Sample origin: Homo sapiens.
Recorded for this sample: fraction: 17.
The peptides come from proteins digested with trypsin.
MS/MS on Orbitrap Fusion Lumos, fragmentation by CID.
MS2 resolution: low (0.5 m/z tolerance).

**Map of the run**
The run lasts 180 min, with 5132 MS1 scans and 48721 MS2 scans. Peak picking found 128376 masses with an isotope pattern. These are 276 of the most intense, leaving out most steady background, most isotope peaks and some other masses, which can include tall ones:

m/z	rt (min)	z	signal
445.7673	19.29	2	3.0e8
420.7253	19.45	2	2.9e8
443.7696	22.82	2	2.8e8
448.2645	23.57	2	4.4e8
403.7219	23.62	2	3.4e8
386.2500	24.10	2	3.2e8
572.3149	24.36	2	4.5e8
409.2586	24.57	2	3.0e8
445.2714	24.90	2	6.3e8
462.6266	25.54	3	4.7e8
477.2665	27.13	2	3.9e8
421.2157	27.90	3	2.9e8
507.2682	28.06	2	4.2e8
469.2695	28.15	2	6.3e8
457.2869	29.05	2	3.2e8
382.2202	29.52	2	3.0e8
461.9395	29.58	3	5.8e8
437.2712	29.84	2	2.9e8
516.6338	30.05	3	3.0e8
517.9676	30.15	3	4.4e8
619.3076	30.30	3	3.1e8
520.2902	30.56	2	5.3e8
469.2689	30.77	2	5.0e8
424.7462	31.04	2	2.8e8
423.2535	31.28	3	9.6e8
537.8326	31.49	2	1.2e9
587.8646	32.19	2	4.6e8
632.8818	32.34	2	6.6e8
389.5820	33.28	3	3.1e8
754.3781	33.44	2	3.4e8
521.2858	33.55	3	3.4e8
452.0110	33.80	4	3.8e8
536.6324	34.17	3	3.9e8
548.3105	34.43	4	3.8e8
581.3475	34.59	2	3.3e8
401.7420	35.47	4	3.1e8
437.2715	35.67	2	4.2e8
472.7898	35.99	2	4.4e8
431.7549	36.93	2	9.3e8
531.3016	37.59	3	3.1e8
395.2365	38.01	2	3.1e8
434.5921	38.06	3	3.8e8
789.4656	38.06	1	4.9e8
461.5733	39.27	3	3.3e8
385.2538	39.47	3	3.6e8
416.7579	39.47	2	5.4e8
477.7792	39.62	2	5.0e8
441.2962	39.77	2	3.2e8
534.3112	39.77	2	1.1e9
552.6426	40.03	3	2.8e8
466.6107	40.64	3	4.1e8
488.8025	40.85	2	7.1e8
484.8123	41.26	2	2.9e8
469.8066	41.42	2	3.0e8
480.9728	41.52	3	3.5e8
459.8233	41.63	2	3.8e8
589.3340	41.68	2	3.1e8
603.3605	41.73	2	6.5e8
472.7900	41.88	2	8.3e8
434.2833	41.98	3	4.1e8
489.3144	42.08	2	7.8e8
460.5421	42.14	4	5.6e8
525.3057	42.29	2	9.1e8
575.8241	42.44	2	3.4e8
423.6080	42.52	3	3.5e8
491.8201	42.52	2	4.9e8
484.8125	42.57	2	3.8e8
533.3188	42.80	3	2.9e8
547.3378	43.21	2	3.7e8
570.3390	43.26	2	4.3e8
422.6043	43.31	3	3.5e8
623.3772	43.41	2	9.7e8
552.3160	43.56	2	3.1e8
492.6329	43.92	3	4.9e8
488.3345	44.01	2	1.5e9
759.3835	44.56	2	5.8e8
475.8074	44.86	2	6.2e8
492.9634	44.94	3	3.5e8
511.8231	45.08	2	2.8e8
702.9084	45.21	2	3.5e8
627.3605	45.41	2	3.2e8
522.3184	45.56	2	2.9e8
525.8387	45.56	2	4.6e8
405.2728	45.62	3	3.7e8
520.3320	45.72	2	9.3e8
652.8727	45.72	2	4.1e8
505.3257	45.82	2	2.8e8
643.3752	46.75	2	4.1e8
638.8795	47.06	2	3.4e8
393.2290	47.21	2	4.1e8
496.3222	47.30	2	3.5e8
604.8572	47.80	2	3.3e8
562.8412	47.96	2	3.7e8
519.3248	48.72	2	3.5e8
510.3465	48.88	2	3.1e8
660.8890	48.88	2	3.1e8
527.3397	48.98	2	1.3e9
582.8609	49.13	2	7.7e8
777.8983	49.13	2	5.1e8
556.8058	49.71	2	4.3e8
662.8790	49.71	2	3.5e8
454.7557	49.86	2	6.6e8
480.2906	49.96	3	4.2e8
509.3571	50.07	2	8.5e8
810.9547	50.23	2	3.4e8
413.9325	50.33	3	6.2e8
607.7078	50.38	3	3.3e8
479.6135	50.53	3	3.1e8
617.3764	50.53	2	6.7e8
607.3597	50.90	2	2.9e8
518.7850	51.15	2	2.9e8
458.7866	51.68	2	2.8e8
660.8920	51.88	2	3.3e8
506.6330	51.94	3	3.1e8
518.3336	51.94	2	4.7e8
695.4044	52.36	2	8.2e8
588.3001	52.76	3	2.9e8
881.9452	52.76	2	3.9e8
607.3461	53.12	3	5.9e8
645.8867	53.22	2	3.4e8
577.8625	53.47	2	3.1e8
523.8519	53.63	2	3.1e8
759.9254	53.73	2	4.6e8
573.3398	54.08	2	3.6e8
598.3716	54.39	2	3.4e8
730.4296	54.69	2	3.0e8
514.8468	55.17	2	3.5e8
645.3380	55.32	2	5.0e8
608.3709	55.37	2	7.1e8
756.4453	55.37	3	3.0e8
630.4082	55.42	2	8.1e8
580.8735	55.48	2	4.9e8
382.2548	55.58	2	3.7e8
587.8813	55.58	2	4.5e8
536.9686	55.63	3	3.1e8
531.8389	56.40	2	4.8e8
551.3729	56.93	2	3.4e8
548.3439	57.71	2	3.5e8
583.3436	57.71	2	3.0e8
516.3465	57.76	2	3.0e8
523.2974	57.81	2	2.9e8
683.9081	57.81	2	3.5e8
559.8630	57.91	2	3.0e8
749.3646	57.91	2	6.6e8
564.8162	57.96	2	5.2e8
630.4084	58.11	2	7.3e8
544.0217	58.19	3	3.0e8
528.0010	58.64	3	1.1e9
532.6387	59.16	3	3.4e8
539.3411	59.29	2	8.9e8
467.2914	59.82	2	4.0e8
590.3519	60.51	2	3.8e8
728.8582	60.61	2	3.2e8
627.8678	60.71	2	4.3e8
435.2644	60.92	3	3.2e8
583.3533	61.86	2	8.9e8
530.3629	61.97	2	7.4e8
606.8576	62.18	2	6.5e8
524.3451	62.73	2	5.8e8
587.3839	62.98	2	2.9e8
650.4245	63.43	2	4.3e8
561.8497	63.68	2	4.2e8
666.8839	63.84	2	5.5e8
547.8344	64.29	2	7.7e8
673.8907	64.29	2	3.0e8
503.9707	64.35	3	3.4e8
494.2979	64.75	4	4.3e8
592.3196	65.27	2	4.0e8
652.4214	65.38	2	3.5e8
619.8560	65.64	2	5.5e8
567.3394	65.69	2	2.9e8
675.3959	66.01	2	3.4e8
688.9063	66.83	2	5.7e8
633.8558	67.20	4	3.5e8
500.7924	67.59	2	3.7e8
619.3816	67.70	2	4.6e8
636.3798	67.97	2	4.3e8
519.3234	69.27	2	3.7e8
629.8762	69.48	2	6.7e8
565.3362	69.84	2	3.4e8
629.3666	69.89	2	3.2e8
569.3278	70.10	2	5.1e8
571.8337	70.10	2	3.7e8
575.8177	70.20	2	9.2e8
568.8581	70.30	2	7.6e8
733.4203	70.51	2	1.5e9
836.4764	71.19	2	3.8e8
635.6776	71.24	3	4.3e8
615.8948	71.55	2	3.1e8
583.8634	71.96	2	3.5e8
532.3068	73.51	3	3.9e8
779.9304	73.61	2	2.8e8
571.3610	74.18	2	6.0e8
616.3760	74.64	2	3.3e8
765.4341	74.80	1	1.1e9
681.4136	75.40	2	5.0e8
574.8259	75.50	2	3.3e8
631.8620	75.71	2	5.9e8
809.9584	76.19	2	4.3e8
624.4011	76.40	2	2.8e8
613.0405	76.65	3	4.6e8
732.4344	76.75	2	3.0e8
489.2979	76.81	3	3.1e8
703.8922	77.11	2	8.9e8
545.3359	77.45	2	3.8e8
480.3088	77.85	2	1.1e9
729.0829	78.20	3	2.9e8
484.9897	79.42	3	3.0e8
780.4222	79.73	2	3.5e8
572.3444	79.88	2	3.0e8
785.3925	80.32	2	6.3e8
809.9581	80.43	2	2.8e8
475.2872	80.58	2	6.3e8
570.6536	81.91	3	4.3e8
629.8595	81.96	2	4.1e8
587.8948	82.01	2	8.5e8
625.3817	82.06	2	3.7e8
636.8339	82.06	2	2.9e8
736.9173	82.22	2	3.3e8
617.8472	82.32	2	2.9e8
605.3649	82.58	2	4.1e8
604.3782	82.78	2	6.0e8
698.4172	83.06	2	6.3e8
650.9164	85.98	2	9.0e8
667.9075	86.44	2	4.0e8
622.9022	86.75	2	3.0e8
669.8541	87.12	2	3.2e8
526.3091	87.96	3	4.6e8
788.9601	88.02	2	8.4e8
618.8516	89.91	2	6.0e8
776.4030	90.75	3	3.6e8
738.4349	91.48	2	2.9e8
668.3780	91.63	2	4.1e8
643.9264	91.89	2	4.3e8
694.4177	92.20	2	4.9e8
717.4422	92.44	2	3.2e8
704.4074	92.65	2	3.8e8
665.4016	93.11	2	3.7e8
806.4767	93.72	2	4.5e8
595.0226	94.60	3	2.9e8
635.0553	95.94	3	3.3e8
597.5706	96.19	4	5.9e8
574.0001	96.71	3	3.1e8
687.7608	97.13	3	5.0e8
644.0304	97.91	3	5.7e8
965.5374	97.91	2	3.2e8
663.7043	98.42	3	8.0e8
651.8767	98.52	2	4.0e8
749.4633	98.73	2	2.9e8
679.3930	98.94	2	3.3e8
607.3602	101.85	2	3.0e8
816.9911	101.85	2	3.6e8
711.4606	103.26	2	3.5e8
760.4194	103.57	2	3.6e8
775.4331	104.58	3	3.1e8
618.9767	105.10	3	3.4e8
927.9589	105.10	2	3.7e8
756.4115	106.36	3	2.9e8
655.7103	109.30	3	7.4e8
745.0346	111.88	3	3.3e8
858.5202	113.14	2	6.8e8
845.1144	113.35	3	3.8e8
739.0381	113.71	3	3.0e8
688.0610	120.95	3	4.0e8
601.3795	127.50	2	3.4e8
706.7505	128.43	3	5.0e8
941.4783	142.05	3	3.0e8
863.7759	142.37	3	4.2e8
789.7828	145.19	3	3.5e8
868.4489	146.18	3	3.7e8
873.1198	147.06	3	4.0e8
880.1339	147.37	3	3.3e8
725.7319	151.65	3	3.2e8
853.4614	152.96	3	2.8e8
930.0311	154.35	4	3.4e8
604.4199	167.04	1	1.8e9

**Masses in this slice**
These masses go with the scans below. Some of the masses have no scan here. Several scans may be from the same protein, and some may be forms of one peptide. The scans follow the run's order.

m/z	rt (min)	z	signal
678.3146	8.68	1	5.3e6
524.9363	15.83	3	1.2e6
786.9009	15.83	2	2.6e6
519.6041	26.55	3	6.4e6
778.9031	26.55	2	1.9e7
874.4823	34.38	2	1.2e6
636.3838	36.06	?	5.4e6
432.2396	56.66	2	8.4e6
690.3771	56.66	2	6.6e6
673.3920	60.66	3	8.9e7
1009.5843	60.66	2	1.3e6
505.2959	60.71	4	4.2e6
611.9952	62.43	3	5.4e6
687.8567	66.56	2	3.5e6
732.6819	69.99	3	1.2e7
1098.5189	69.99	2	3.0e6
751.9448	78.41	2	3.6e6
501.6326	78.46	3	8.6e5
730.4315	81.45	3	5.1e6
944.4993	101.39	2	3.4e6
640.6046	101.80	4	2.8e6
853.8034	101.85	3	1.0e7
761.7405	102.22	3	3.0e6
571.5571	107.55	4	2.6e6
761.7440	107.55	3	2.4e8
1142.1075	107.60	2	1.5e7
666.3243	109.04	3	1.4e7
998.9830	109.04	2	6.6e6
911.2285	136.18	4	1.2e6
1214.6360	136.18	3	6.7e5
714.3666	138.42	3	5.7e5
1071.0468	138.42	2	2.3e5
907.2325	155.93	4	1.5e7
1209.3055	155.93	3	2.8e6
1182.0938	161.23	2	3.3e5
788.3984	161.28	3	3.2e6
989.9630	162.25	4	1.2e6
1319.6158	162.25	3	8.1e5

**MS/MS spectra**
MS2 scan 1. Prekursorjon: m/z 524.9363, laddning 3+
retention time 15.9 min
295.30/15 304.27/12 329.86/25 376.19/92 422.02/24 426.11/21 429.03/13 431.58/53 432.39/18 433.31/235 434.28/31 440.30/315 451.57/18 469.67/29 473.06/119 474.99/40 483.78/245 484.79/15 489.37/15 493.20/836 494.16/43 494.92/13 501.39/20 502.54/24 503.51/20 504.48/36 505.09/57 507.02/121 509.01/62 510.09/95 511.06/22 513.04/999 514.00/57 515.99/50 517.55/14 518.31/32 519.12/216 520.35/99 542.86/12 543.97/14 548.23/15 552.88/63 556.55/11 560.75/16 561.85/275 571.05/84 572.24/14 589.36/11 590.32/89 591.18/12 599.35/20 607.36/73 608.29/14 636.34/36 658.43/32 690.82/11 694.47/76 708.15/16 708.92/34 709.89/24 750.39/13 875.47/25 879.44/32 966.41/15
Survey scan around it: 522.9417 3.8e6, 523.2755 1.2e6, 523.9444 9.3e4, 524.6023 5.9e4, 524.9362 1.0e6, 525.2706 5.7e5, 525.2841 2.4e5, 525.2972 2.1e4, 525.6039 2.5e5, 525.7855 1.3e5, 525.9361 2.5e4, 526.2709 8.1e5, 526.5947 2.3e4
Assignment: [TMT6plex]-STAM[Oxidation]NESSSGK[TMT6plex]
Certainty: high
Runners-up: none found
From: Replication termination factor 2 (RTF2, Q9BY42)
Labelled peaks: 376.19 y1; 433.31 y2; 434.28 y2 isotope; 440.30 b6 2+; 483.78 b7 2+; 519.12 parent-H2O 3+; 520.35 y3; 561.85 b9-H2O 2+; 571.05 b9 2+; 590.32 y4-NH3 or b10-H2O 2+; 599.35 b10 2+; 607.36 y4; 608.29 y4 isotope; 636.34 b4; 694.47 y5; 750.39 b5; 879.44 b6; 966.41 b7

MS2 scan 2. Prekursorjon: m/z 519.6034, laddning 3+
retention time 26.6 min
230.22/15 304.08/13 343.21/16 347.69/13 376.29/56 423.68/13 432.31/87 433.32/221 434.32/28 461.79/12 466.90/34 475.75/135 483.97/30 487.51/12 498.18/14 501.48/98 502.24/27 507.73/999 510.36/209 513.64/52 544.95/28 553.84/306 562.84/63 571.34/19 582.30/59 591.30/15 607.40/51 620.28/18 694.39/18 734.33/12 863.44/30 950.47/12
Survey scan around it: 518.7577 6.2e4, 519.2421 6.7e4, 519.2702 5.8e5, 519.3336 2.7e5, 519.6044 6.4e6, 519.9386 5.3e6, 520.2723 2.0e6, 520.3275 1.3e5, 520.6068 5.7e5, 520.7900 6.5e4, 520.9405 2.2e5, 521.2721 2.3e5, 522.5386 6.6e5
Against scan 1, this peptide measures about 16.00 Da lighter. Recurring here: that scan's y1, y2, y4 and y5. Moved by the same mass, divided by the ion's charge: that scan's b6 to 863.44, b6 2+ to 432.31, b7 to 950.47, b7 2+ to 475.75, b9 2+ to 562.84.
Assignment: [TMT6plex]-STAMNESSSGK[TMT6plex]
Certainty: fairly high
Runners-up: none found
From: Replication termination factor 2 (RTF2, Q9BY42)
Labelled peaks: 376.29 y1; 432.31 b6 2+; 433.32 y2; 434.32 y2 isotope; 466.90 b7-H2O 2+; 475.75 b7 2+; 510.36 b8-H2O 2+; 513.64 parent-H2O 3+; 553.84 b9-H2O 2+; 562.84 b9 2+; 582.30 b10-H2O 2+; 607.40 y4; 694.39 y5; 863.44 b6; 950.47 b7

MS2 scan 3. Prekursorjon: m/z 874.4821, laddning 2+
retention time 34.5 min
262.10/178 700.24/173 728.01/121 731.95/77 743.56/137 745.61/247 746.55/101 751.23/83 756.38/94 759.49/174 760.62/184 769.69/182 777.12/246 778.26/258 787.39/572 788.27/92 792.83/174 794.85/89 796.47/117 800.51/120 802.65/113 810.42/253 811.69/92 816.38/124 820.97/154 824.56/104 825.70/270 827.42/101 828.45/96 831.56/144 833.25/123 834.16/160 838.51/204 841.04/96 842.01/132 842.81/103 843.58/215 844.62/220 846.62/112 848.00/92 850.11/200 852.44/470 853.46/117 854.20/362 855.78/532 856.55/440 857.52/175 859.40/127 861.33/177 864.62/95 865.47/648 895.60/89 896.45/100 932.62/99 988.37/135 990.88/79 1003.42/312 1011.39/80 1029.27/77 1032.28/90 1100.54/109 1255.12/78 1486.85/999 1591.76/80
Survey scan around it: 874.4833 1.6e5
Assignment: [TMT6plex]-TGK[TMT6plex]PEEASLDSR
Certainty: fairly high
Runners-up: none found
From: Replication termination factor 2 (RTF2, Q9BY42)
Labelled peaks: 262.10 y2; 745.61 b3; 746.55 b3 isotope; 777.12 y7; 787.39 b11 2+; 824.56 b4-H2O; 865.47 parent-H2O 2+; 1003.42 y9; 1100.54 b6; 1486.85 b10

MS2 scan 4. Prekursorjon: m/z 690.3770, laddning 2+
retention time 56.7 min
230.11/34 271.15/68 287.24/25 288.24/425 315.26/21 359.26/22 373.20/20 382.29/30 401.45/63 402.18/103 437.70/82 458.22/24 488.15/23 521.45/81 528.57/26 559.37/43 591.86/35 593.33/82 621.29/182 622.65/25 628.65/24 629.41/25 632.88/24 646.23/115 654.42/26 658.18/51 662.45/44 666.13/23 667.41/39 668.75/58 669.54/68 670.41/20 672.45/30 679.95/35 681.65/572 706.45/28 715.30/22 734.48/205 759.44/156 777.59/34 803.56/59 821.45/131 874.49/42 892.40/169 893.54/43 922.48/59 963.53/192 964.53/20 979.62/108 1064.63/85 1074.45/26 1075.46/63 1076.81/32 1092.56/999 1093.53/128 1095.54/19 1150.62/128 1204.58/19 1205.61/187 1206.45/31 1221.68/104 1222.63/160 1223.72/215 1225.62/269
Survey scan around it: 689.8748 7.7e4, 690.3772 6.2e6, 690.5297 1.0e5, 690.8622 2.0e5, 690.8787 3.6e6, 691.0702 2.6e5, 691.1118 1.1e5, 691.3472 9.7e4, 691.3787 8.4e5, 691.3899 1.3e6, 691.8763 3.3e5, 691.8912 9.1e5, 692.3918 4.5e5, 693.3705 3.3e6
Assignment: [TMT6plex]-GNGYISAAELR
Certainty: high
Runners-up: none found
From: Calmodulin-1 (CALM1, P0DP23)
Labelled peaks: 287.24 b1; 288.24 y2; 373.20 a2; 458.22 b3; 488.15 y4; 559.37 y5; 593.33 a4; 621.29 b4; 629.41 y6-NH3; 646.23 y6; 681.65 parent-H2O 2+; 706.45 a5; 734.48 b5; 759.44 y7; 803.56 b6-H2O; 821.45 b6; 874.49 b7-H2O; 892.40 b7; 893.54 b7 isotope; 922.48 y8; 963.53 b8; 964.53 b8 isotope; 979.62 y9; 1074.45 b9-H2O; 1092.56 b9; 1093.53 y10; 1205.61 b10; 1206.45 b10 isotope

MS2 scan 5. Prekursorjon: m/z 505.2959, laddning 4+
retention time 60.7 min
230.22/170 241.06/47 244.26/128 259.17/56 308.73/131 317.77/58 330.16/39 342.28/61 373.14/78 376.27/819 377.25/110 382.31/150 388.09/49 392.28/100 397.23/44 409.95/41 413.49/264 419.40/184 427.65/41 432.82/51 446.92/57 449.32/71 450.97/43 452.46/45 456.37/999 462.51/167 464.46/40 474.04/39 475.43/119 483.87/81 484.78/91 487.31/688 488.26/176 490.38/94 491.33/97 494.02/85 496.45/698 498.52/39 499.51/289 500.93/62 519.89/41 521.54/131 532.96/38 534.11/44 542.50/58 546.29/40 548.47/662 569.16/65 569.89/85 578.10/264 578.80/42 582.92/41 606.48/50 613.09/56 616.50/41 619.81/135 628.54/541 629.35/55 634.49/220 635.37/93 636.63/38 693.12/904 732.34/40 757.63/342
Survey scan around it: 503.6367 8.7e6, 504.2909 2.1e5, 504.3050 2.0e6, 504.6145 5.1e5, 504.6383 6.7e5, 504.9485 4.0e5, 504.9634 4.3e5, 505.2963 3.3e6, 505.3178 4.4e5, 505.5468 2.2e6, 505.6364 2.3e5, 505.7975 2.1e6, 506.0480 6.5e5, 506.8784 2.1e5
Assignment: [TMT6plex]-K[TMT6plex]PVEELTEEEK[TMT6plex]
Certainty: high
Runners-up: none found
From: Small ribosomal subunit protein uS7m (MRPS7, Q9Y2R9)
Labelled peaks: 376.27 y1; 377.25 y1 isotope; 382.31 y4 2+; 392.28 b3 2+; 432.82 y5 2+; 521.54 b5 2+; 578.10 b6 2+; 628.54 b7 2+; 634.49 y3; 635.37 y3 isotope; 693.12 b8 2+; 757.63 b9 2+

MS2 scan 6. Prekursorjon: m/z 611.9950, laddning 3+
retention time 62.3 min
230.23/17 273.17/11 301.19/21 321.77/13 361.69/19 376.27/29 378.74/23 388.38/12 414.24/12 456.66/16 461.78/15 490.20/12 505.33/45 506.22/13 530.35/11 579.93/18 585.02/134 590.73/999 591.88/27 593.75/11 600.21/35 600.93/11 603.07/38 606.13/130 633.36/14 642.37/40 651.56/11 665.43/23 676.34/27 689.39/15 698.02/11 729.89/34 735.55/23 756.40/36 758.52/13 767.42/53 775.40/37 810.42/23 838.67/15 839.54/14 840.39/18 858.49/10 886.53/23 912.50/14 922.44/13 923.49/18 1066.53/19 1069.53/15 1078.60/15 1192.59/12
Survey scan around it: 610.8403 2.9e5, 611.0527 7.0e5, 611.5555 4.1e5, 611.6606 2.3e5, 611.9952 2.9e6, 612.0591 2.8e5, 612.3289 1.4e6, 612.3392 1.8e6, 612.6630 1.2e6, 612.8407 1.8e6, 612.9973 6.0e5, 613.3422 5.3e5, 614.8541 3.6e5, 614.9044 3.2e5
Assignment: [TMT6plex]-APMFVM[Oxidation]GVNHEK[TMT6plex]
Certainty: high
Runners-up: none found
From: Glyceraldehyde-3-phosphate dehydrogenase (GAPDH, P04406)
Labelled peaks: 301.19 b1; 376.27 y1; 378.74 y4 2+; 505.33 y2; 506.22 y2 isotope; 606.13 parent-H2O 3+; 642.37 y3; 665.43 b10 2+; 676.34 b4; 729.89 b11 2+; 756.40 y4; 767.42 y11 2+; 775.40 b5; 912.50 y6; 922.44 b6; 1192.59 b9

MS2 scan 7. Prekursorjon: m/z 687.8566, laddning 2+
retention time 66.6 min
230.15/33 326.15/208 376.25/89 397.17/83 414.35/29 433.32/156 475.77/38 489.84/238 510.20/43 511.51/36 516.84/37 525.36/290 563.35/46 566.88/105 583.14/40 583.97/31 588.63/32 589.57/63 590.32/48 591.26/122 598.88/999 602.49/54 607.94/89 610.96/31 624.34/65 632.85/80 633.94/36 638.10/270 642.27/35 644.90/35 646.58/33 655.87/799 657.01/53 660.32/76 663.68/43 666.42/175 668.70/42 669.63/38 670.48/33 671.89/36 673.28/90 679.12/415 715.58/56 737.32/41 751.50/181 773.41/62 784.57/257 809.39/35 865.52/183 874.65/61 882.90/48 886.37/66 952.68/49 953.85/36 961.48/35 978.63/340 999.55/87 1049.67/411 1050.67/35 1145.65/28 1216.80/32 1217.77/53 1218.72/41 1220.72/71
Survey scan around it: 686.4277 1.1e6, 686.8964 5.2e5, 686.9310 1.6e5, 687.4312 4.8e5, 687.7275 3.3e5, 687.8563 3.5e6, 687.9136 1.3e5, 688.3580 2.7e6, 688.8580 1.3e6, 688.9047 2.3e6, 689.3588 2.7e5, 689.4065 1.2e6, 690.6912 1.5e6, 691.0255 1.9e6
Assignment: [TMT6plex]-LASHLNLAM[Oxidation]C[Carbamidomethyl]
Certainty: high
Runners-up: none found
From: Peptidyl-prolyl cis-trans isomerase FKBP4 (FKBP4, Q02790)
Labelled peaks: 326.15 y2; 376.25 b5 2+; 397.17 y3; 414.35 b2; 433.32 b6 2+; 489.84 b7 2+; 510.20 y4; 525.36 b8 2+; 598.88 b9 2+; 624.34 y5; 679.12 parent-H2O 2+; 737.32 y6; 751.50 b5; 865.52 b6; 961.48 y8; 978.63 b7; 1049.67 b8; 1050.67 b8 isotope

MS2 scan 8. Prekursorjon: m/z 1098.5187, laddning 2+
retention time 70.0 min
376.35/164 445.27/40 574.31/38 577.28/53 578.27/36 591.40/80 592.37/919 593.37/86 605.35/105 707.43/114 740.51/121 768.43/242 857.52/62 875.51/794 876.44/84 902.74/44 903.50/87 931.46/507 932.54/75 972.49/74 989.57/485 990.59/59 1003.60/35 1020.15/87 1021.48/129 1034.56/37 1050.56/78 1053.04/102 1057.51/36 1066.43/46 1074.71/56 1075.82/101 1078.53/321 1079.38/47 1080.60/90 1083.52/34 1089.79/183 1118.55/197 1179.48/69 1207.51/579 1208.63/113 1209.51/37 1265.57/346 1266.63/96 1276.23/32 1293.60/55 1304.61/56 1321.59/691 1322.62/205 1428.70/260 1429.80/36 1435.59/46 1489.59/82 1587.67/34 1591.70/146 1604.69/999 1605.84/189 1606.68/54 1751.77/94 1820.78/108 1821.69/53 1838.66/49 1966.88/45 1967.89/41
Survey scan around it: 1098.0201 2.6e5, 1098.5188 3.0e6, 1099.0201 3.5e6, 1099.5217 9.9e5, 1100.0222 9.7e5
Assignment: [TMT6plex]-SQC[Carbamidomethyl]YYFENPADSEK[TMT6plex]
Certainty: high
Runners-up: none found
From: Pantothenate kinase 2, mitochondrial (PANK2, Q9BZ23)
Labelled peaks: 376.35 y1; 445.27 b2; 574.31 y3-H2O; 577.28 a3; 592.37 y3; 593.37 y3 isotope; 605.35 b3; 707.43 y4; 740.51 a4; 768.43 b4; 857.52 y6-H2O; 875.51 y6; 903.50 a5; 931.46 b5; 932.54 b5 isotope; 972.49 y7-NH3; 989.57 y7; 990.59 y7 isotope; 1050.56 a6; 1078.53 b6; 1079.38 b6 isotope; 1089.79 parent-H2O 2+; 1118.55 y8; 1179.48 a7; 1207.51 b7; 1208.63 b7 isotope; 1265.57 y9; 1266.63 y9 isotope; 1293.60 a8; 1304.61 b8-NH3; 1321.59 b8; 1322.62 b8 isotope; 1428.70 y10; 1429.80 y10 isotope; 1489.59 b10; 1587.67 b11-NH3; 1591.70 y11; 1604.69 b11; 1605.84 b11 isotope; 1751.77 y12; 1820.78 b13; 1821.69 b13 isotope

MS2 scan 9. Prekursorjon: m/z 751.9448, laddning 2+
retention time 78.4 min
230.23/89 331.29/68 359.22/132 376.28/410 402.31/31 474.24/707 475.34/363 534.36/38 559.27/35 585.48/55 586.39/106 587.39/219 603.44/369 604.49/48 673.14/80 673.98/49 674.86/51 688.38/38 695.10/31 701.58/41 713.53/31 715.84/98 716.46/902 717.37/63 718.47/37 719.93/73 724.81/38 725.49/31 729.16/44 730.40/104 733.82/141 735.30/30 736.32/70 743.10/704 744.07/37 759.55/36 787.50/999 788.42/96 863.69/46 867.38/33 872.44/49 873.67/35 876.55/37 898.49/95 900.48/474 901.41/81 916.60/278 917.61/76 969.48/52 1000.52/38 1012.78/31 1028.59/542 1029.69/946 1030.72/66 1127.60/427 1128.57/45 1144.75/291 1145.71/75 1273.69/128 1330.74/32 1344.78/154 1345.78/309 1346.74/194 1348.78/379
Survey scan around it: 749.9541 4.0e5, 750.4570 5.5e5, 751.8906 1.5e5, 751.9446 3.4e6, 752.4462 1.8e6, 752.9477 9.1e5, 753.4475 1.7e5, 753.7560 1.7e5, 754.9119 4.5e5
Assignment: [TMT6plex]-EDLEALQVK[TMT6plex]
Certainty: high
Runners-up: none found
From: Exostosin-2 (EXT2, Q93063)
Labelled peaks: 331.29 a1; 359.22 b1; 376.28 y1; 474.24 b2; 559.27 a3; 585.48 y3-H2O; 586.39 y3-NH3; 587.39 b3; 603.44 y3; 604.49 y3 isotope; 688.38 a4; 716.46 y4; 717.37 y4 isotope; 743.10 parent-H2O 2+; 787.50 y5; 788.42 y5 isotope; 872.44 a6; 898.49 y6-H2O; 900.48 b6; 901.41 b6 isotope; 916.60 y6; 917.61 y6 isotope; 1000.52 a7; 1028.59 b7; 1029.69 y7; 1030.72 y7 isotope; 1127.60 b8; 1128.57 b8 isotope; 1144.75 y8; 1145.71 y8 isotope

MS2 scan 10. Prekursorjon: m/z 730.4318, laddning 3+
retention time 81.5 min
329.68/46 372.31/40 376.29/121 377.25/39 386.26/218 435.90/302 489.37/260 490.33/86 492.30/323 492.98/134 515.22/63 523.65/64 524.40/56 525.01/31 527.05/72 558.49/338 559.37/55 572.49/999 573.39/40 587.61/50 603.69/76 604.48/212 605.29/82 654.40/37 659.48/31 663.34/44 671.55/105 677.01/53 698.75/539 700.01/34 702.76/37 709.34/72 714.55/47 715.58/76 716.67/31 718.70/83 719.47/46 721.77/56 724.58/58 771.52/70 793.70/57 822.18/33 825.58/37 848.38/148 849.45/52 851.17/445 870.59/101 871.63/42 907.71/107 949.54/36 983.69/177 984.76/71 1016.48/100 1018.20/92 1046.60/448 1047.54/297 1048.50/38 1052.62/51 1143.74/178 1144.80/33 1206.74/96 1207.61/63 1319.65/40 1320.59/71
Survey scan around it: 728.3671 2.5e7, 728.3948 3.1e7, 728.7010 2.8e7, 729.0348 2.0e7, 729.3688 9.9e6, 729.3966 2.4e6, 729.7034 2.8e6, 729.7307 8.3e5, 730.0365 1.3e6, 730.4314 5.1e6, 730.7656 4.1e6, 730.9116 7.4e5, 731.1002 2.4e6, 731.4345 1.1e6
Assignment: [TMT6plex]-K[TMT6plex]AIVIC[Carbamidomethyl]PTDEDLK[TMT6plex]
Certainty: high
Runners-up: none found
From: Heterogeneous nuclear ribonucleoprotein U-like protein 1 (HNRNPUL1, Q9BUJ2)
Labelled peaks: 376.29 y1; 377.25 y1 isotope; 386.26 b3 2+; 435.90 b4 2+; 489.37 y2; 490.33 y2 isotope; 492.30 b5 2+; 572.49 b6 2+; 604.48 y3; 605.29 y3 isotope; 671.55 b8 2+; 771.52 b3; 848.38 y5; 849.45 y5 isotope; 851.17 b11 2+; 870.59 b4; 871.63 b4 isotope; 907.71 b12 2+; 949.54 y6; 983.69 b5; 984.76 b5 isotope; 1046.60 y7; 1047.54 y7 isotope; 1143.74 b6; 1144.80 b6 isotope; 1206.74 y8; 1207.61 y8 isotope; 1319.65 y9

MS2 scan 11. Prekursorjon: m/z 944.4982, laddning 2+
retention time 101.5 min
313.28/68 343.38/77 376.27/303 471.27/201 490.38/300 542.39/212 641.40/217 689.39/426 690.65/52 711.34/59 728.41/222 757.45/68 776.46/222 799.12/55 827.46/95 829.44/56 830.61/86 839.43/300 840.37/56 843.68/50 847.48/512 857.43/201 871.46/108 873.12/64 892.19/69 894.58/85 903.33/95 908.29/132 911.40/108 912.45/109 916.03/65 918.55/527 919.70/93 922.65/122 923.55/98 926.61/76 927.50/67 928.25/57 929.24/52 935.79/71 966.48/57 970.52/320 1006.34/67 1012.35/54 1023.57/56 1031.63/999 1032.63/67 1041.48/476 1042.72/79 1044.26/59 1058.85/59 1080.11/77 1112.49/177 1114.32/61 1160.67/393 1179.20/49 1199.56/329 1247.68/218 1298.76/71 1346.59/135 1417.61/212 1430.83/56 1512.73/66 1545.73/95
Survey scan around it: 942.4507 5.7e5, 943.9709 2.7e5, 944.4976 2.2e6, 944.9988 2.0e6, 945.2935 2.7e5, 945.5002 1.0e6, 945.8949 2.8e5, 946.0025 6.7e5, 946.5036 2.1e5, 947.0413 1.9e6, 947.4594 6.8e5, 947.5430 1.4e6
Assignment: [TMT6plex]-LQAFSAAIESC[Trioxidation]NK[TMT6plex]
Certainty: fairly high
Runners-up: none found
From: Peptidyl-prolyl cis-trans isomerase FKBP4 (FKBP4, Q02790)
Labelled peaks: 343.38 b1; 376.27 y1; 471.27 b2; 490.38 y2; 542.39 b3; 641.40 y3; 689.39 b4; 711.34 y4-NH3; 728.41 y4; 776.46 b5; 829.44 b6-H2O; 830.61 b6-NH3; 839.43 y5-H2O; 847.48 b6; 857.43 y5; 918.55 b7; 919.70 b7 isotope; 970.52 y6; 1023.57 y7-H2O; 1031.63 b8; 1032.63 b8 isotope; 1041.48 y7; 1112.49 y8; 1160.67 b9; 1199.56 y9; 1247.68 b10; 1346.59 y10; 1417.61 y11; 1512.73 b12; 1545.73 y12

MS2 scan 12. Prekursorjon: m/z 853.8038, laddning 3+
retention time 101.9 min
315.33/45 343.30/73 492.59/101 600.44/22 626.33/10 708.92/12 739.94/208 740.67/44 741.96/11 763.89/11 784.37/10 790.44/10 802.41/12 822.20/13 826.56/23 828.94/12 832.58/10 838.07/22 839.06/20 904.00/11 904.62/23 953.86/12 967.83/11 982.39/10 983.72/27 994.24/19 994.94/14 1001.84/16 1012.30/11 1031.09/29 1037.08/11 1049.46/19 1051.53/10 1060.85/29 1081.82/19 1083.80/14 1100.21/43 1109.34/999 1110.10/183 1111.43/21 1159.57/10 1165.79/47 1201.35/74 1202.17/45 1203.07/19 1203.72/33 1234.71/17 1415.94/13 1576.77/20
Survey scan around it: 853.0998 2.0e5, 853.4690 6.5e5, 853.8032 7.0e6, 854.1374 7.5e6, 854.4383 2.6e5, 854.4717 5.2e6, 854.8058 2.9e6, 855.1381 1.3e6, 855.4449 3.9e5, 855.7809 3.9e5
Assignment: [TMT6plex]-IPPSEMFLSETDK[TMT6plex]YSK[TMT6plex]
Certainty: high
Runners-up: none found
From: Cysteine--tRNA ligase, cytoplasmic (CARS1, P49589)
Labelled peaks: 315.33 a1; 343.30 b1; 492.59 y4 2+; 600.44 y6 2+; 739.94 y15 3+; 983.72 y4; 1060.85 y14 2+; 1100.21 y15-H2O 2+; 1109.34 y15 2+; 1576.77 b12

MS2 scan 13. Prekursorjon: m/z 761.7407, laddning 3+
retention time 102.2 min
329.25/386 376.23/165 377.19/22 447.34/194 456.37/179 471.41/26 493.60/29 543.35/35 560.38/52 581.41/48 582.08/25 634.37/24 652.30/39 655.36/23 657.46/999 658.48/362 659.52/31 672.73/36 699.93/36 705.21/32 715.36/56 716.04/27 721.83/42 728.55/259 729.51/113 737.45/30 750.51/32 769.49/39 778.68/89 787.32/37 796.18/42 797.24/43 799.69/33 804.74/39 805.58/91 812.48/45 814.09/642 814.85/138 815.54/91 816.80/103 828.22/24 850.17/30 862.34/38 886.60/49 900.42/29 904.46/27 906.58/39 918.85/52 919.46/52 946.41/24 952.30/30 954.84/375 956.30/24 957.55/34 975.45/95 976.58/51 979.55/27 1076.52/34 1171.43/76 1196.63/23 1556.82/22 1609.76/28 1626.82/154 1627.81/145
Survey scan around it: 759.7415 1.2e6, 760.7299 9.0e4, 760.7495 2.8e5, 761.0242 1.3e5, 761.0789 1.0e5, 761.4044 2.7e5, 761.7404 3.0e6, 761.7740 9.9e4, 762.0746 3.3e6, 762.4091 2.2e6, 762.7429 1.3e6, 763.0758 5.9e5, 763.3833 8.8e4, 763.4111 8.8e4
Assignment: [TMT6plex]-IISNASC[Carbamidomethyl]TTNC[Trioxidation]LAPLAK[TMT6plex]
Certainty: fairly high
Runners-up: none found
From: Glyceraldehyde-3-phosphate dehydrogenase (GAPDH, P04406)
Labelled peaks: 329.25 y4 2+ or b4 2+; 376.23 y1; 377.19 y1 isotope; 447.34 y2; 456.37 b2; 560.38 y3; 657.46 y4 or b4; 721.83 b11 2+; 728.55 y5; 729.51 y5 isotope; 778.68 y12 2+ or b12 2+; 814.09 y13 2+ or b13 2+; 815.54 b6; 954.84 b16 2+; 957.55 b7-H2O; 975.45 b7; 976.58 b7 isotope; 1076.52 b8; 1626.82 y13 or b13

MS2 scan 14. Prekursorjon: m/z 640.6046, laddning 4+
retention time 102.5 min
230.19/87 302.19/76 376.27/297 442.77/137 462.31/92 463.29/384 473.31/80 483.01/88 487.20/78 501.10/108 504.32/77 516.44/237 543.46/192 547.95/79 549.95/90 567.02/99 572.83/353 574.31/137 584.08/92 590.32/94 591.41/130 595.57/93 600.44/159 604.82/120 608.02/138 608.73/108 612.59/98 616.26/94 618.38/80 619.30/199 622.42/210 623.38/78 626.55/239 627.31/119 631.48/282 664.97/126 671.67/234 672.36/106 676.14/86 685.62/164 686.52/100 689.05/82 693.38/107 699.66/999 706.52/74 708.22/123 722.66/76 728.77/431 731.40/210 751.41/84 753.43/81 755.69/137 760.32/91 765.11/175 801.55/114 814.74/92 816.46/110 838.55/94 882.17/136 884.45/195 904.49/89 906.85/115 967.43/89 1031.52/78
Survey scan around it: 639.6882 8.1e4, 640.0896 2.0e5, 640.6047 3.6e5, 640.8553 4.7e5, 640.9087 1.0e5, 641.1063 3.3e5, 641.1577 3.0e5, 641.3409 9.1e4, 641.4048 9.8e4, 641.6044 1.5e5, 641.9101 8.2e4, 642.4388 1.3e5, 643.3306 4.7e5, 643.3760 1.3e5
Assignment: [TMT6plex]-IPPSEMFLSETDK[TMT6plex]YSK[TMT6plex]
Certainty: high
Runners-up: none found
From: Cysteine--tRNA ligase, cytoplasmic (CARS1, P49589)
Labelled peaks: 376.27 y1; 463.29 y2; 549.95 y5 2+; 572.83 b8 2+; 616.26 b9 2+; 626.55 y3; 664.97 y7 2+; 731.40 b11 2+; 753.43 b5; 765.11 y9 2+; 838.55 y10 2+; 884.45 b6; 967.43 b13 2+; 1031.52 b7

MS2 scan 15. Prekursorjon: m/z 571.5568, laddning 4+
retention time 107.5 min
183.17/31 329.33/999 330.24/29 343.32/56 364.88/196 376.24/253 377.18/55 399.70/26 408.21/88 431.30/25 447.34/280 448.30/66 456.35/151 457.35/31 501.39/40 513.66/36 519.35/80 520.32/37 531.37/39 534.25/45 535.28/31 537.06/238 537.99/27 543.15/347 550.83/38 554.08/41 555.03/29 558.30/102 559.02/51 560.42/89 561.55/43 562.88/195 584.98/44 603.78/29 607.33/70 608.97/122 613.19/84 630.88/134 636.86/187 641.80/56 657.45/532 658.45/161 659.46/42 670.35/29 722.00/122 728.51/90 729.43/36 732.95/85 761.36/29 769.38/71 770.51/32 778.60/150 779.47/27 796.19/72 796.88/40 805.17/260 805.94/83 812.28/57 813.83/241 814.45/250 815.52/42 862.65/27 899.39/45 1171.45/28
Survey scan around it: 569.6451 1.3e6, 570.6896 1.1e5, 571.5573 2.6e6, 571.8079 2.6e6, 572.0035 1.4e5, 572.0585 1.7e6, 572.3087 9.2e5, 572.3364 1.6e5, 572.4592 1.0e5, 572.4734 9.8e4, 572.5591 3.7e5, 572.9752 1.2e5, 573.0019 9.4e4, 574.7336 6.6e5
Same neutral mass as scan 13, in a different charge state, but 5 min later. A modification may sit on another residue here, which would move the fragments between the two sites. Shared peaks include scan 13's b2, b11 2+, y1, y2 and y3.
Assignment: [TMT6plex]-IISNASC[Trioxidation]TTNC[Carbamidomethyl]LAPLAK[TMT6plex]
Certainty: fairly high
Runners-up: none found
From: Glyceraldehyde-3-phosphate dehydrogenase (GAPDH, P04406)
Labelled peaks: 329.33 y4 2+ or b4 2+; 343.32 b1; 364.88 y5 2+ or b5 2+; 376.24 y1; 377.18 y1 isotope; 408.21 b6 2+; 447.34 y2; 448.30 y2 isotope; 456.35 b2; 457.35 b2 isotope; 501.39 y7 2+; 534.25 b8 2+; 558.30 y8 2+; 560.42 y3; 561.55 y3 isotope; 584.98 b9 2+; 608.97 y9 2+; 641.80 b10 2+; 657.45 y4 or b4; 722.00 b11 2+; 728.51 y5 or b5; 778.60 y12 2+ or b12 2+; 805.17 b13-H2O 2+ or y13-H2O 2+; 813.83 y13 2+ or b13 2+

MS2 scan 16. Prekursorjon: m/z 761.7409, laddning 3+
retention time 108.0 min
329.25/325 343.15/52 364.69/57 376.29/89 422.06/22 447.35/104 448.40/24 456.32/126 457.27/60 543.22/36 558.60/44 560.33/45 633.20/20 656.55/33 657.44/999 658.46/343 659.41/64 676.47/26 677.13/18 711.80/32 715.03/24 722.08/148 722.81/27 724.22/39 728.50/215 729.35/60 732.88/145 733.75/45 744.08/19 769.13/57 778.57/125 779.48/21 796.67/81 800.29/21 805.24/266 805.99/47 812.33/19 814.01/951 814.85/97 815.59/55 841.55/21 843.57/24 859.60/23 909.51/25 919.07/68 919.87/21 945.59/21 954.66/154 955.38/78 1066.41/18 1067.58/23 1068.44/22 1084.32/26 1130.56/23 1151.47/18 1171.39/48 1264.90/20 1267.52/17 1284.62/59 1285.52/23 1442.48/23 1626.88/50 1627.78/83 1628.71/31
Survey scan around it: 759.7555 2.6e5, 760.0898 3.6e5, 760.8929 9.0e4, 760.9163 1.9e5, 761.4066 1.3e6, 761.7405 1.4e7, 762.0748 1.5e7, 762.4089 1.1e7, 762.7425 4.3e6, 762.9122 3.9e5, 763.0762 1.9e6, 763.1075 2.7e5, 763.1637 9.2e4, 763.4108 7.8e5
Assignment: [TMT6plex]-IISNASC[Trioxidation]TTNC[Carbamidomethyl]LAPLAK[TMT6plex]
Certainty: very low
Runners-up: none found
From: Glyceraldehyde-3-phosphate dehydrogenase (GAPDH, P04406), if the peptide is right
Labelled peaks: 329.25 y4 2+ or b4 2+; 343.15 b1; 376.29 y1; 447.35 y2; 448.40 y2 isotope; 456.32 b2; 558.60 y8 2+; 560.33 y3; 657.44 y4 or b4; 722.08 b11 2+; 728.50 y5 or b5; 778.57 y12 2+ or b12 2+; 814.01 b13 2+ or y13 2+; 815.59 b6; 841.55 y6; 919.07 b15 2+; 945.59 b16-H2O 2+; 954.66 b16 2+; 1067.58 b8

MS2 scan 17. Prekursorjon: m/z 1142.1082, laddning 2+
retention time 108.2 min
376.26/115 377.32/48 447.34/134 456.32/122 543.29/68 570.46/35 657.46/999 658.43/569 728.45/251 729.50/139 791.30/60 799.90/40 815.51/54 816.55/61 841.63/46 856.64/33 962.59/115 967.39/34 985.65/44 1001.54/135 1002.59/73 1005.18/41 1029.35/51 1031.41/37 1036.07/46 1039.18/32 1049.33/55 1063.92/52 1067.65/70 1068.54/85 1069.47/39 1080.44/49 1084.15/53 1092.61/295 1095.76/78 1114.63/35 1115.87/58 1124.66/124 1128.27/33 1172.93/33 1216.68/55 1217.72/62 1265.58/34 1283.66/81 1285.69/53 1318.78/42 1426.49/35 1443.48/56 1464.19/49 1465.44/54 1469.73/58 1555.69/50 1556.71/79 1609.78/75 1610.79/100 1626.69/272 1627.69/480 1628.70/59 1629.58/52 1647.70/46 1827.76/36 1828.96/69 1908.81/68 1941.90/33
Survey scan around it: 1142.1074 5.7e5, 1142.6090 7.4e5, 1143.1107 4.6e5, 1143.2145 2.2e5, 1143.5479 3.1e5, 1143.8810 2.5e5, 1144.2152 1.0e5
The same neutral mass as scan 13, in a different charge state, but 6 min later. A modification may sit on another residue here, which would move the fragments between the two sites. Shared peaks include scan 13's b2, b6, y1 and y2.
Assignment: [TMT6plex]-IISNASC[Trioxidation]TTNC[Carbamidomethyl]LAPLAK[TMT6plex]
Certainty: low
Runners-up: none found
From: Glyceraldehyde-3-phosphate dehydrogenase (GAPDH, P04406), if the peptide is right
Labelled peaks: 376.26 y1; 447.34 y2; 456.32 b2; 657.46 y4; 658.43 y4 isotope; 728.45 b5 or y5; 815.51 b6; 841.63 y6; 1001.54 y7; 1002.59 y7 isotope; 1067.65 b8; 1216.68 y9; 1265.58 b10-NH3; 1626.69 y13 or b13; 1827.76 y15

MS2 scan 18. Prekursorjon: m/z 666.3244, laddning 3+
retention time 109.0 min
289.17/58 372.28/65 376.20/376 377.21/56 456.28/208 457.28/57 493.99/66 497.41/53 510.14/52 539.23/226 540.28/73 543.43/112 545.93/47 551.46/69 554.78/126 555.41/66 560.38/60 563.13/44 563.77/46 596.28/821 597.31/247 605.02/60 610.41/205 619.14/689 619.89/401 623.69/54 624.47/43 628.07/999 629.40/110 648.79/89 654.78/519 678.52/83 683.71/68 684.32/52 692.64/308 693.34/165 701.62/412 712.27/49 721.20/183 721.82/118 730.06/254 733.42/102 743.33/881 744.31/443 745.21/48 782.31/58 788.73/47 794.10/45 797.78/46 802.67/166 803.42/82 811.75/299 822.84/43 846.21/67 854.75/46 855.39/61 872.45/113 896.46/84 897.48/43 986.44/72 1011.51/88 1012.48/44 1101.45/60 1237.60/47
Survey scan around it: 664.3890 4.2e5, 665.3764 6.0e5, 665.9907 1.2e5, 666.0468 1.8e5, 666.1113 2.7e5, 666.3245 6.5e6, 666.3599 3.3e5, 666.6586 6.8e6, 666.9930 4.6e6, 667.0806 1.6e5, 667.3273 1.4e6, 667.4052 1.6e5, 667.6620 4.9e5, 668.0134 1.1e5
Assignment: [TMT6plex]-LISW[Trp->Kynurenin]YDNEFGYSNR
Certainty: fairly high
Runners-up: none found
From: Glyceraldehyde-3-phosphate dehydrogenase (GAPDH, P04406)
Labelled peaks: 289.17 y2; 372.28 y6 2+; 376.20 y3; 377.21 y3 isotope; 456.28 b2; 457.28 b2 isotope; 539.23 y4; 540.28 y4 isotope; 543.43 b3; 551.46 y9 2+; 554.78 b7-H2O 2+ or b7-NH3 2+; 596.28 y5; 597.31 y5 isotope; 619.14 b8-H2O 2+; 628.07 b8 2+; 692.64 b9-H2O 2+; 701.62 b9 2+; 730.06 b10 2+; 733.42 b4; 743.33 y6; 744.31 y6 isotope; 802.67 b11-H2O 2+; 811.75 b11 2+; 872.45 y7; 896.46 b5; 897.48 b5 isotope; 986.44 y8; 1011.51 b6; 1012.48 b6 isotope; 1101.45 y9; 1237.60 b8-NH3

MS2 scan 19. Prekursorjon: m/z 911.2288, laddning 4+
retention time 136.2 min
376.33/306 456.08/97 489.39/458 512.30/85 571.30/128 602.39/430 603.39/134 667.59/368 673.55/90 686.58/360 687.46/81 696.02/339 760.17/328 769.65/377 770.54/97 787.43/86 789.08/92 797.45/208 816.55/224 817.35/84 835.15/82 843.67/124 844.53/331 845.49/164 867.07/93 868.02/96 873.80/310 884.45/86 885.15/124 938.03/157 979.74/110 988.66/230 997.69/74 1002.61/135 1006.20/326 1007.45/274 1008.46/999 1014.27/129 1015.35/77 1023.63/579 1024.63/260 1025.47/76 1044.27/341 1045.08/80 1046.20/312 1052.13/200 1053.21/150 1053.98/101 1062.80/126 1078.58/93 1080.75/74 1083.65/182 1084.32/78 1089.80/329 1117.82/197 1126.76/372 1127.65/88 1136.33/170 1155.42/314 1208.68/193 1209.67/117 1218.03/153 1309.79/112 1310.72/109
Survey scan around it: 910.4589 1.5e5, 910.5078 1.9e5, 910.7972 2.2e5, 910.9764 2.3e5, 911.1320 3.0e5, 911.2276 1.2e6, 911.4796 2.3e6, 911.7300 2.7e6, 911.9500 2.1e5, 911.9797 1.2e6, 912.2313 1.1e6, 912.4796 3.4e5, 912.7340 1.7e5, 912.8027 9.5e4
Assignment: [TMT6plex]-INNPELLGQYM[Oxidation]IDAGTEFGPGTAYGNALIK[TMT6plex]
Certainty: high
Runners-up: none found
From: Endophilin-B1 (SH3GLB1, Q9Y371)
Labelled peaks: 376.33 y1; 489.39 y2; 571.30 b3; 602.39 y3; 603.39 y3 isotope; 667.59 y11 2+; 673.55 y4; 686.58 b10 2+; 696.02 y12 2+; 769.65 y13 2+ or y5-H2O; 787.43 y5; 797.45 b5; 844.53 y6; 845.49 y6 isotope; 884.45 y15 2+; 938.03 b15 2+; 979.74 b16-H2O 2+; 988.66 b16 2+; 1006.20 y18 2+; 1023.63 b7; 1024.63 b7 isotope; 1044.27 b17-H2O 2+; 1062.80 y19 2+; 1078.58 y8; 1080.75 b8; 1126.76 b18 2+; 1136.33 y20 2+; 1155.42 b19 2+; 1208.68 b9; 1209.67 b9 isotope; 1218.03 y21 2+

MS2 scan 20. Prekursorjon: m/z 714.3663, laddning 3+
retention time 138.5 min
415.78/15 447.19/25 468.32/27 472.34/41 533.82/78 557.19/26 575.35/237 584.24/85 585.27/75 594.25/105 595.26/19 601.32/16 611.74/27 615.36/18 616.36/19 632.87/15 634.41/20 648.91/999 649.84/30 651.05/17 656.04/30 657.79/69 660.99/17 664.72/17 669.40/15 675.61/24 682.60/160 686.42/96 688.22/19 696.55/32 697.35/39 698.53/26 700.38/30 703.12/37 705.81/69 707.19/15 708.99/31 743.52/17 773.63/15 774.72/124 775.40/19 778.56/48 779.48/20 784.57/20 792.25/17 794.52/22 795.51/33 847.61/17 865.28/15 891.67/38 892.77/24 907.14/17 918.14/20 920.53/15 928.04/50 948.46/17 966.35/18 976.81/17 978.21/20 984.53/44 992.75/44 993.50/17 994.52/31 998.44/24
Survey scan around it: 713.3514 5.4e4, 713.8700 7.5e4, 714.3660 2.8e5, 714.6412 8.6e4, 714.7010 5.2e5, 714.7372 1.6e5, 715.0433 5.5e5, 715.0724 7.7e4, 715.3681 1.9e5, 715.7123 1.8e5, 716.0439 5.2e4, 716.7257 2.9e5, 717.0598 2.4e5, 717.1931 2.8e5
Assignment: [TMT6plex]-VFWTDLENEAIFSANR
Certainty: fairly high
Runners-up: none found
From: Low-density lipoprotein receptor-related protein 8 (LRP8, Q14114)
Labelled peaks: 447.19 y4; 594.25 y5; 595.26 y5 isotope; 634.41 a3; 682.60 b9 2+; 774.72 b11 2+; 778.56 y7; 779.48 y7 isotope

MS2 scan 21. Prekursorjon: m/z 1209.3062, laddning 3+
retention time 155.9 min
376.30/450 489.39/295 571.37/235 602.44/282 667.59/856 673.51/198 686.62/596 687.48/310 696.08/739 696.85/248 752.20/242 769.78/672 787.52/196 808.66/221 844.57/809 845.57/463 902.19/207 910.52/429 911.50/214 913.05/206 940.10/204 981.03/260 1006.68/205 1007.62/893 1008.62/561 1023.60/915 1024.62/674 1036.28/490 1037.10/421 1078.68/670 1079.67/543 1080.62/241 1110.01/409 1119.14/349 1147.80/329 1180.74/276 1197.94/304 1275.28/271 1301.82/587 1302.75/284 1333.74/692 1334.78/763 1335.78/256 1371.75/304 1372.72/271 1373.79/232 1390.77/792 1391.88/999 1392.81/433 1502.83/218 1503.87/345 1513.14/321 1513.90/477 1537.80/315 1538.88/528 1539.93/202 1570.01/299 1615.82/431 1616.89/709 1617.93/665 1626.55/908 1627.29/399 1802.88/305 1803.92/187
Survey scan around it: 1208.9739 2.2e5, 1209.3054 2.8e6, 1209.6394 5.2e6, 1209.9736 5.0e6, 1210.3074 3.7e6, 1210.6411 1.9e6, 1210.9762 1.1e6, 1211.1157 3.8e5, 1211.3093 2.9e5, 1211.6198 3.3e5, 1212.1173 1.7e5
Compared with scan 19, this peptide measures about 15.99 Da lighter. The peaks in common include that scan's y2, y3, y4, y5, y6, y8, y11 2+ and y12 2+.
Assignment: [TMT6plex]-INNPELLGQYMIDAGTEFGPGTAYGNALIK[TMT6plex]
Certainty: high
Runners-up: none found
From: Endophilin-B1 (SH3GLB1, Q9Y371)
Labelled peaks: 376.30 y1; 489.39 y2; 571.37 b3; 602.44 y3; 667.59 y11 2+; 673.51 y4; 696.08 y12 2+; 752.20 b11 2+; 787.52 y5; 808.66 b12 2+; 844.57 y6; 845.57 y6 isotope; 910.52 b6; 911.50 b6 isotope; 913.05 y16 2+; 1007.62 y7; 1008.62 y7 isotope; 1023.60 b7; 1024.62 b7 isotope; 1036.28 b17-H2O 2+; 1078.68 y8; 1079.67 y8 isotope; 1180.74 a9; 1333.74 y11; 1371.75 b10; 1372.72 b10 isotope; 1390.77 y12; 1391.88 b24 2+; 1502.83 b11; 1503.87 b27-H2O 2+; 1513.14 b27 2+; 1537.80 y13; 1615.82 b12; 1616.89 b29-H2O 2+

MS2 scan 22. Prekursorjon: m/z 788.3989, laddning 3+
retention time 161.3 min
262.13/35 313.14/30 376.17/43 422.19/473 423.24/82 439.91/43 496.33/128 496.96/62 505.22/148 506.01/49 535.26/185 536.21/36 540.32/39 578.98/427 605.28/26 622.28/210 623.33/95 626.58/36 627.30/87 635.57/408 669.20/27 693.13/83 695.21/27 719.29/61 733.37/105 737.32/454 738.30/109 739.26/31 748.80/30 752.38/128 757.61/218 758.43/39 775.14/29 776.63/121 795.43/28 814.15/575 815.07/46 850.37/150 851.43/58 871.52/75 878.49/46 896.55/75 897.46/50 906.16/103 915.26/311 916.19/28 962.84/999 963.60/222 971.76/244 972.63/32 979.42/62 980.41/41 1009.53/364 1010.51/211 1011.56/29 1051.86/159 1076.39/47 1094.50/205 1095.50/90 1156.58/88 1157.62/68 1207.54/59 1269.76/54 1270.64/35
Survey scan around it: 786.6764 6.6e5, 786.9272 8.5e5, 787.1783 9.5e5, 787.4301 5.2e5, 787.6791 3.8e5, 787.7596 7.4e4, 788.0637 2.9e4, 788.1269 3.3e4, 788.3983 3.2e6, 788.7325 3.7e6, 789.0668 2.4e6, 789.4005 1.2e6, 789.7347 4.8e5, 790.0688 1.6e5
Assignment: [TMT6plex]-FYSPATIFIDEIDSIC[Carbamidomethyl]SR
Certainty: high
Runners-up: none found
From: Katanin p60 ATPase-containing subunit A1 (KATNA1, O75449)
Labelled peaks: 262.13 y2; 422.19 y3; 423.24 y3 isotope; 535.26 y4; 536.21 y4 isotope; 540.32 b2; 578.98 b8 2+; 605.28 y5-NH3; 622.28 y5; 623.33 y5 isotope; 627.30 b3; 635.57 b9 2+; 693.13 b10 2+; 719.29 y6-H2O; 737.32 y6; 738.30 y6 isotope; 757.61 b11 2+; 795.43 b5; 814.15 b12 2+; 850.37 y7; 851.43 y7 isotope; 871.52 b13 2+; 878.49 b6-H2O; 896.55 b6; 897.46 b6 isotope; 906.16 b14-H2O 2+; 915.26 b14 2+; 962.84 b15-H2O 2+; 971.76 b15 2+; 979.42 y8; 980.41 y8 isotope; 1009.53 b7; 1010.51 b7 isotope; 1051.86 b16 2+; 1094.50 y9; 1095.50 y9 isotope; 1156.58 b8; 1157.62 b8 isotope; 1207.54 y10; 1269.76 b9; 1270.64 b9 isotope

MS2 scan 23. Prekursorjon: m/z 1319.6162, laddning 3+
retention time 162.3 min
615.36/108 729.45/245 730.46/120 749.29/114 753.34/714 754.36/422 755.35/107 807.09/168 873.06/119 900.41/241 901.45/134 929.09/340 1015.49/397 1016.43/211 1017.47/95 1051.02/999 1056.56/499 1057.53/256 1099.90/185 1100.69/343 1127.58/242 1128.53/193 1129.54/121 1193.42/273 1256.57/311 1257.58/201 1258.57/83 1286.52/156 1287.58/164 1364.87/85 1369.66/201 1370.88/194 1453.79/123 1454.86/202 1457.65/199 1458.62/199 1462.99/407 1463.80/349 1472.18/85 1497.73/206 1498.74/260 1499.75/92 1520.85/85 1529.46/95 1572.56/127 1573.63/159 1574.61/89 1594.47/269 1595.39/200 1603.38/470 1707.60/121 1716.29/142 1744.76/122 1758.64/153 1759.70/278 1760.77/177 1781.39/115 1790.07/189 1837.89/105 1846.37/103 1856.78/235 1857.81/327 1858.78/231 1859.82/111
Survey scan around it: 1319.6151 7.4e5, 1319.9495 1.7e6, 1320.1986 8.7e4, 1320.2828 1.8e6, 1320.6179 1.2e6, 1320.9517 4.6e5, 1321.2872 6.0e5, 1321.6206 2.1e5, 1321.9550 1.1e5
Assignment: [TMT6plex]-SLGQNPTEAELQDMINEVDADGNGTIDFPEFLTM[Oxidation]
Certainty: high
Runners-up: none found
From: Calmodulin-1 (CALM1, P0DP23)
Labelled peaks: 615.36 b4; 729.45 b5; 730.46 b5 isotope; 753.34 y6; 754.36 y6 isotope; 807.09 b13 2+; 900.41 y7; 901.45 y7 isotope; 929.09 b15 2+; 1015.49 y8; 1016.43 y8 isotope; 1056.56 b8; 1057.53 b8 isotope; 1099.90 b18 2+; 1127.58 b9; 1128.53 y9; 1129.54 y9 isotope; 1256.57 b10; 1257.58 b10 isotope; 1286.52 y11; 1364.87 b24 2+; 1369.66 b11; 1457.65 y13; 1458.62 y13 isotope; 1462.99 b26-H2O 2+; 1472.18 b26 2+; 1497.73 b12; 1529.46 b27 2+; 1572.56 y14; 1716.29 b30 2+; 1758.64 y16; 1856.78 b15; 1857.81 y17; 1858.78 y17 isotope

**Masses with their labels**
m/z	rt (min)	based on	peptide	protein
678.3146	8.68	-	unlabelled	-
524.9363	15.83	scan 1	[TMT6plex]-STAM[Oxidation]NESSSGK[TMT6plex]	RTF2
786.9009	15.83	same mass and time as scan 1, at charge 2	[TMT6plex]-STAM[Oxidation]NESSSGK[TMT6plex]	RTF2
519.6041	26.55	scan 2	[TMT6plex]-STAMNESSSGK[TMT6plex]	RTF2
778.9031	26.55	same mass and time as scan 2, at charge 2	[TMT6plex]-STAMNESSSGK[TMT6plex]	RTF2
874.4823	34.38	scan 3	[TMT6plex]-TGK[TMT6plex]PEEASLDSR	RTF2
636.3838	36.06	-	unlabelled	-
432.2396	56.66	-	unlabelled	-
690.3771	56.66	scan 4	[TMT6plex]-GNGYISAAELR	CALM1
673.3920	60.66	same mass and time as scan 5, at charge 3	[TMT6plex]-K[TMT6plex]PVEELTEEEK[TMT6plex]	MRPS7
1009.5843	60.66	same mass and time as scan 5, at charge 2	[TMT6plex]-K[TMT6plex]PVEELTEEEK[TMT6plex]	MRPS7
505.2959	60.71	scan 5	[TMT6plex]-K[TMT6plex]PVEELTEEEK[TMT6plex]	MRPS7
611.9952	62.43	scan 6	[TMT6plex]-APMFVM[Oxidation]GVNHEK[TMT6plex]	GAPDH
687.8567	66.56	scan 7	[TMT6plex]-LASHLNLAM[Oxidation]C[Carbamidomethyl]	FKBP4
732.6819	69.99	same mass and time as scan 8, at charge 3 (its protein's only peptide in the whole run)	[TMT6plex]-SQC[Carbamidomethyl]YYFENPADSEK[TMT6plex]	PANK2 (rests on one peptide)
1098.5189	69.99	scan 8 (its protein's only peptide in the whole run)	[TMT6plex]-SQC[Carbamidomethyl]YYFENPADSEK[TMT6plex]	PANK2 (rests on one peptide)
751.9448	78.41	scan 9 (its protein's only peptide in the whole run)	[TMT6plex]-EDLEALQVK[TMT6plex]	EXT2 (rests on one peptide)
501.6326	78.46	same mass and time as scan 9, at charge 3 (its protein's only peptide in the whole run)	[TMT6plex]-EDLEALQVK[TMT6plex]	EXT2 (rests on one peptide)
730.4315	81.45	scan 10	[TMT6plex]-K[TMT6plex]AIVIC[Carbamidomethyl]PTDEDLK[TMT6plex]	HNRNPUL1
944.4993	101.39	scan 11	[TMT6plex]-LQAFSAAIESC[Trioxidation]NK[TMT6plex]	FKBP4
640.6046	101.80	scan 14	[TMT6plex]-IPPSEMFLSETDK[TMT6plex]YSK[TMT6plex]	CARS1
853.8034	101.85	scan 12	[TMT6plex]-IPPSEMFLSETDK[TMT6plex]YSK[TMT6plex]	CARS1
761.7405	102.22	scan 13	[TMT6plex]-IISNASC[Carbamidomethyl]TTNC[Trioxidation]LAPLAK[TMT6plex]	GAPDH
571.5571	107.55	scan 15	[TMT6plex]-IISNASC[Trioxidation]TTNC[Carbamidomethyl]LAPLAK[TMT6plex]	GAPDH
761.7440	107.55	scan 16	[TMT6plex]-IISNASC[Trioxidation]TTNC[Carbamidomethyl]LAPLAK[TMT6plex] (only a guess)	GAPDH, if the peptide is right
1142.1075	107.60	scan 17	[TMT6plex]-IISNASC[Trioxidation]TTNC[Carbamidomethyl]LAPLAK[TMT6plex] (uncertain)	GAPDH, if the peptide is right
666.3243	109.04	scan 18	[TMT6plex]-LISW[Trp->Kynurenin]YDNEFGYSNR	GAPDH
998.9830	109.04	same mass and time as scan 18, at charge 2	[TMT6plex]-LISW[Trp->Kynurenin]YDNEFGYSNR	GAPDH
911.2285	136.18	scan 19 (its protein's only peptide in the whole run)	[TMT6plex]-INNPELLGQYM[Oxidation]IDAGTEFGPGTAYGNALIK[TMT6plex]	SH3GLB1 (rests on one peptide)
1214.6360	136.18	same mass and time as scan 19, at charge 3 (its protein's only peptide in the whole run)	[TMT6plex]-INNPELLGQYM[Oxidation]IDAGTEFGPGTAYGNALIK[TMT6plex]	SH3GLB1 (rests on one peptide)
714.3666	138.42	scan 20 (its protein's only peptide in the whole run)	[TMT6plex]-VFWTDLENEAIFSANR	LRP8 (rests on one peptide)
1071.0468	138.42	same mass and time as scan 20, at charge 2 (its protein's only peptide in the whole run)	[TMT6plex]-VFWTDLENEAIFSANR	LRP8 (rests on one peptide)
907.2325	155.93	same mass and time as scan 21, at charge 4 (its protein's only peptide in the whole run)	[TMT6plex]-INNPELLGQYMIDAGTEFGPGTAYGNALIK[TMT6plex]	SH3GLB1 (rests on one peptide)
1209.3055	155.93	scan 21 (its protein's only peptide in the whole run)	[TMT6plex]-INNPELLGQYMIDAGTEFGPGTAYGNALIK[TMT6plex]	SH3GLB1 (rests on one peptide)
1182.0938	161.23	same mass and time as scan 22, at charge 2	[TMT6plex]-FYSPATIFIDEIDSIC[Carbamidomethyl]SR	KATNA1
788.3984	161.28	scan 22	[TMT6plex]-FYSPATIFIDEIDSIC[Carbamidomethyl]SR	KATNA1
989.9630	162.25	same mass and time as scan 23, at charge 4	[TMT6plex]-SLGQNPTEAELQDMINEVDADGNGTIDFPEFLTM[Oxidation]	CALM1
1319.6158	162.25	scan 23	[TMT6plex]-SLGQNPTEAELQDMINEVDADGNGTIDFPEFLTM[Oxidation]	CALM1

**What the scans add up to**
- Scans 1, 2 and 3: 2 peptides of Replication termination factor 2 (RTF2, Q9BY42). These scans cover residues 225-236 and 246-256 of its 306 residues.
- Scans 4 and 23: 2 peptides of Calmodulin-1 (CALM1, P0DP23). These scans cover residues 39-72 and 97-107 of its 149 residues.
- Scans 6, 13, 15 and 18: 3 peptides of Glyceraldehyde-3-phosphate dehydrogenase (GAPDH, P04406). These scans cover residues 128-139, 146-162 and 310-323 of its 335 residues. Scans 16 and 17 may belong here too.
- Scans 7 and 11: 2 peptides of Peptidyl-prolyl cis-trans isomerase FKBP4 (FKBP4, Q02790). These scans cover residues 319-328 and 332-344 of its 459 residues.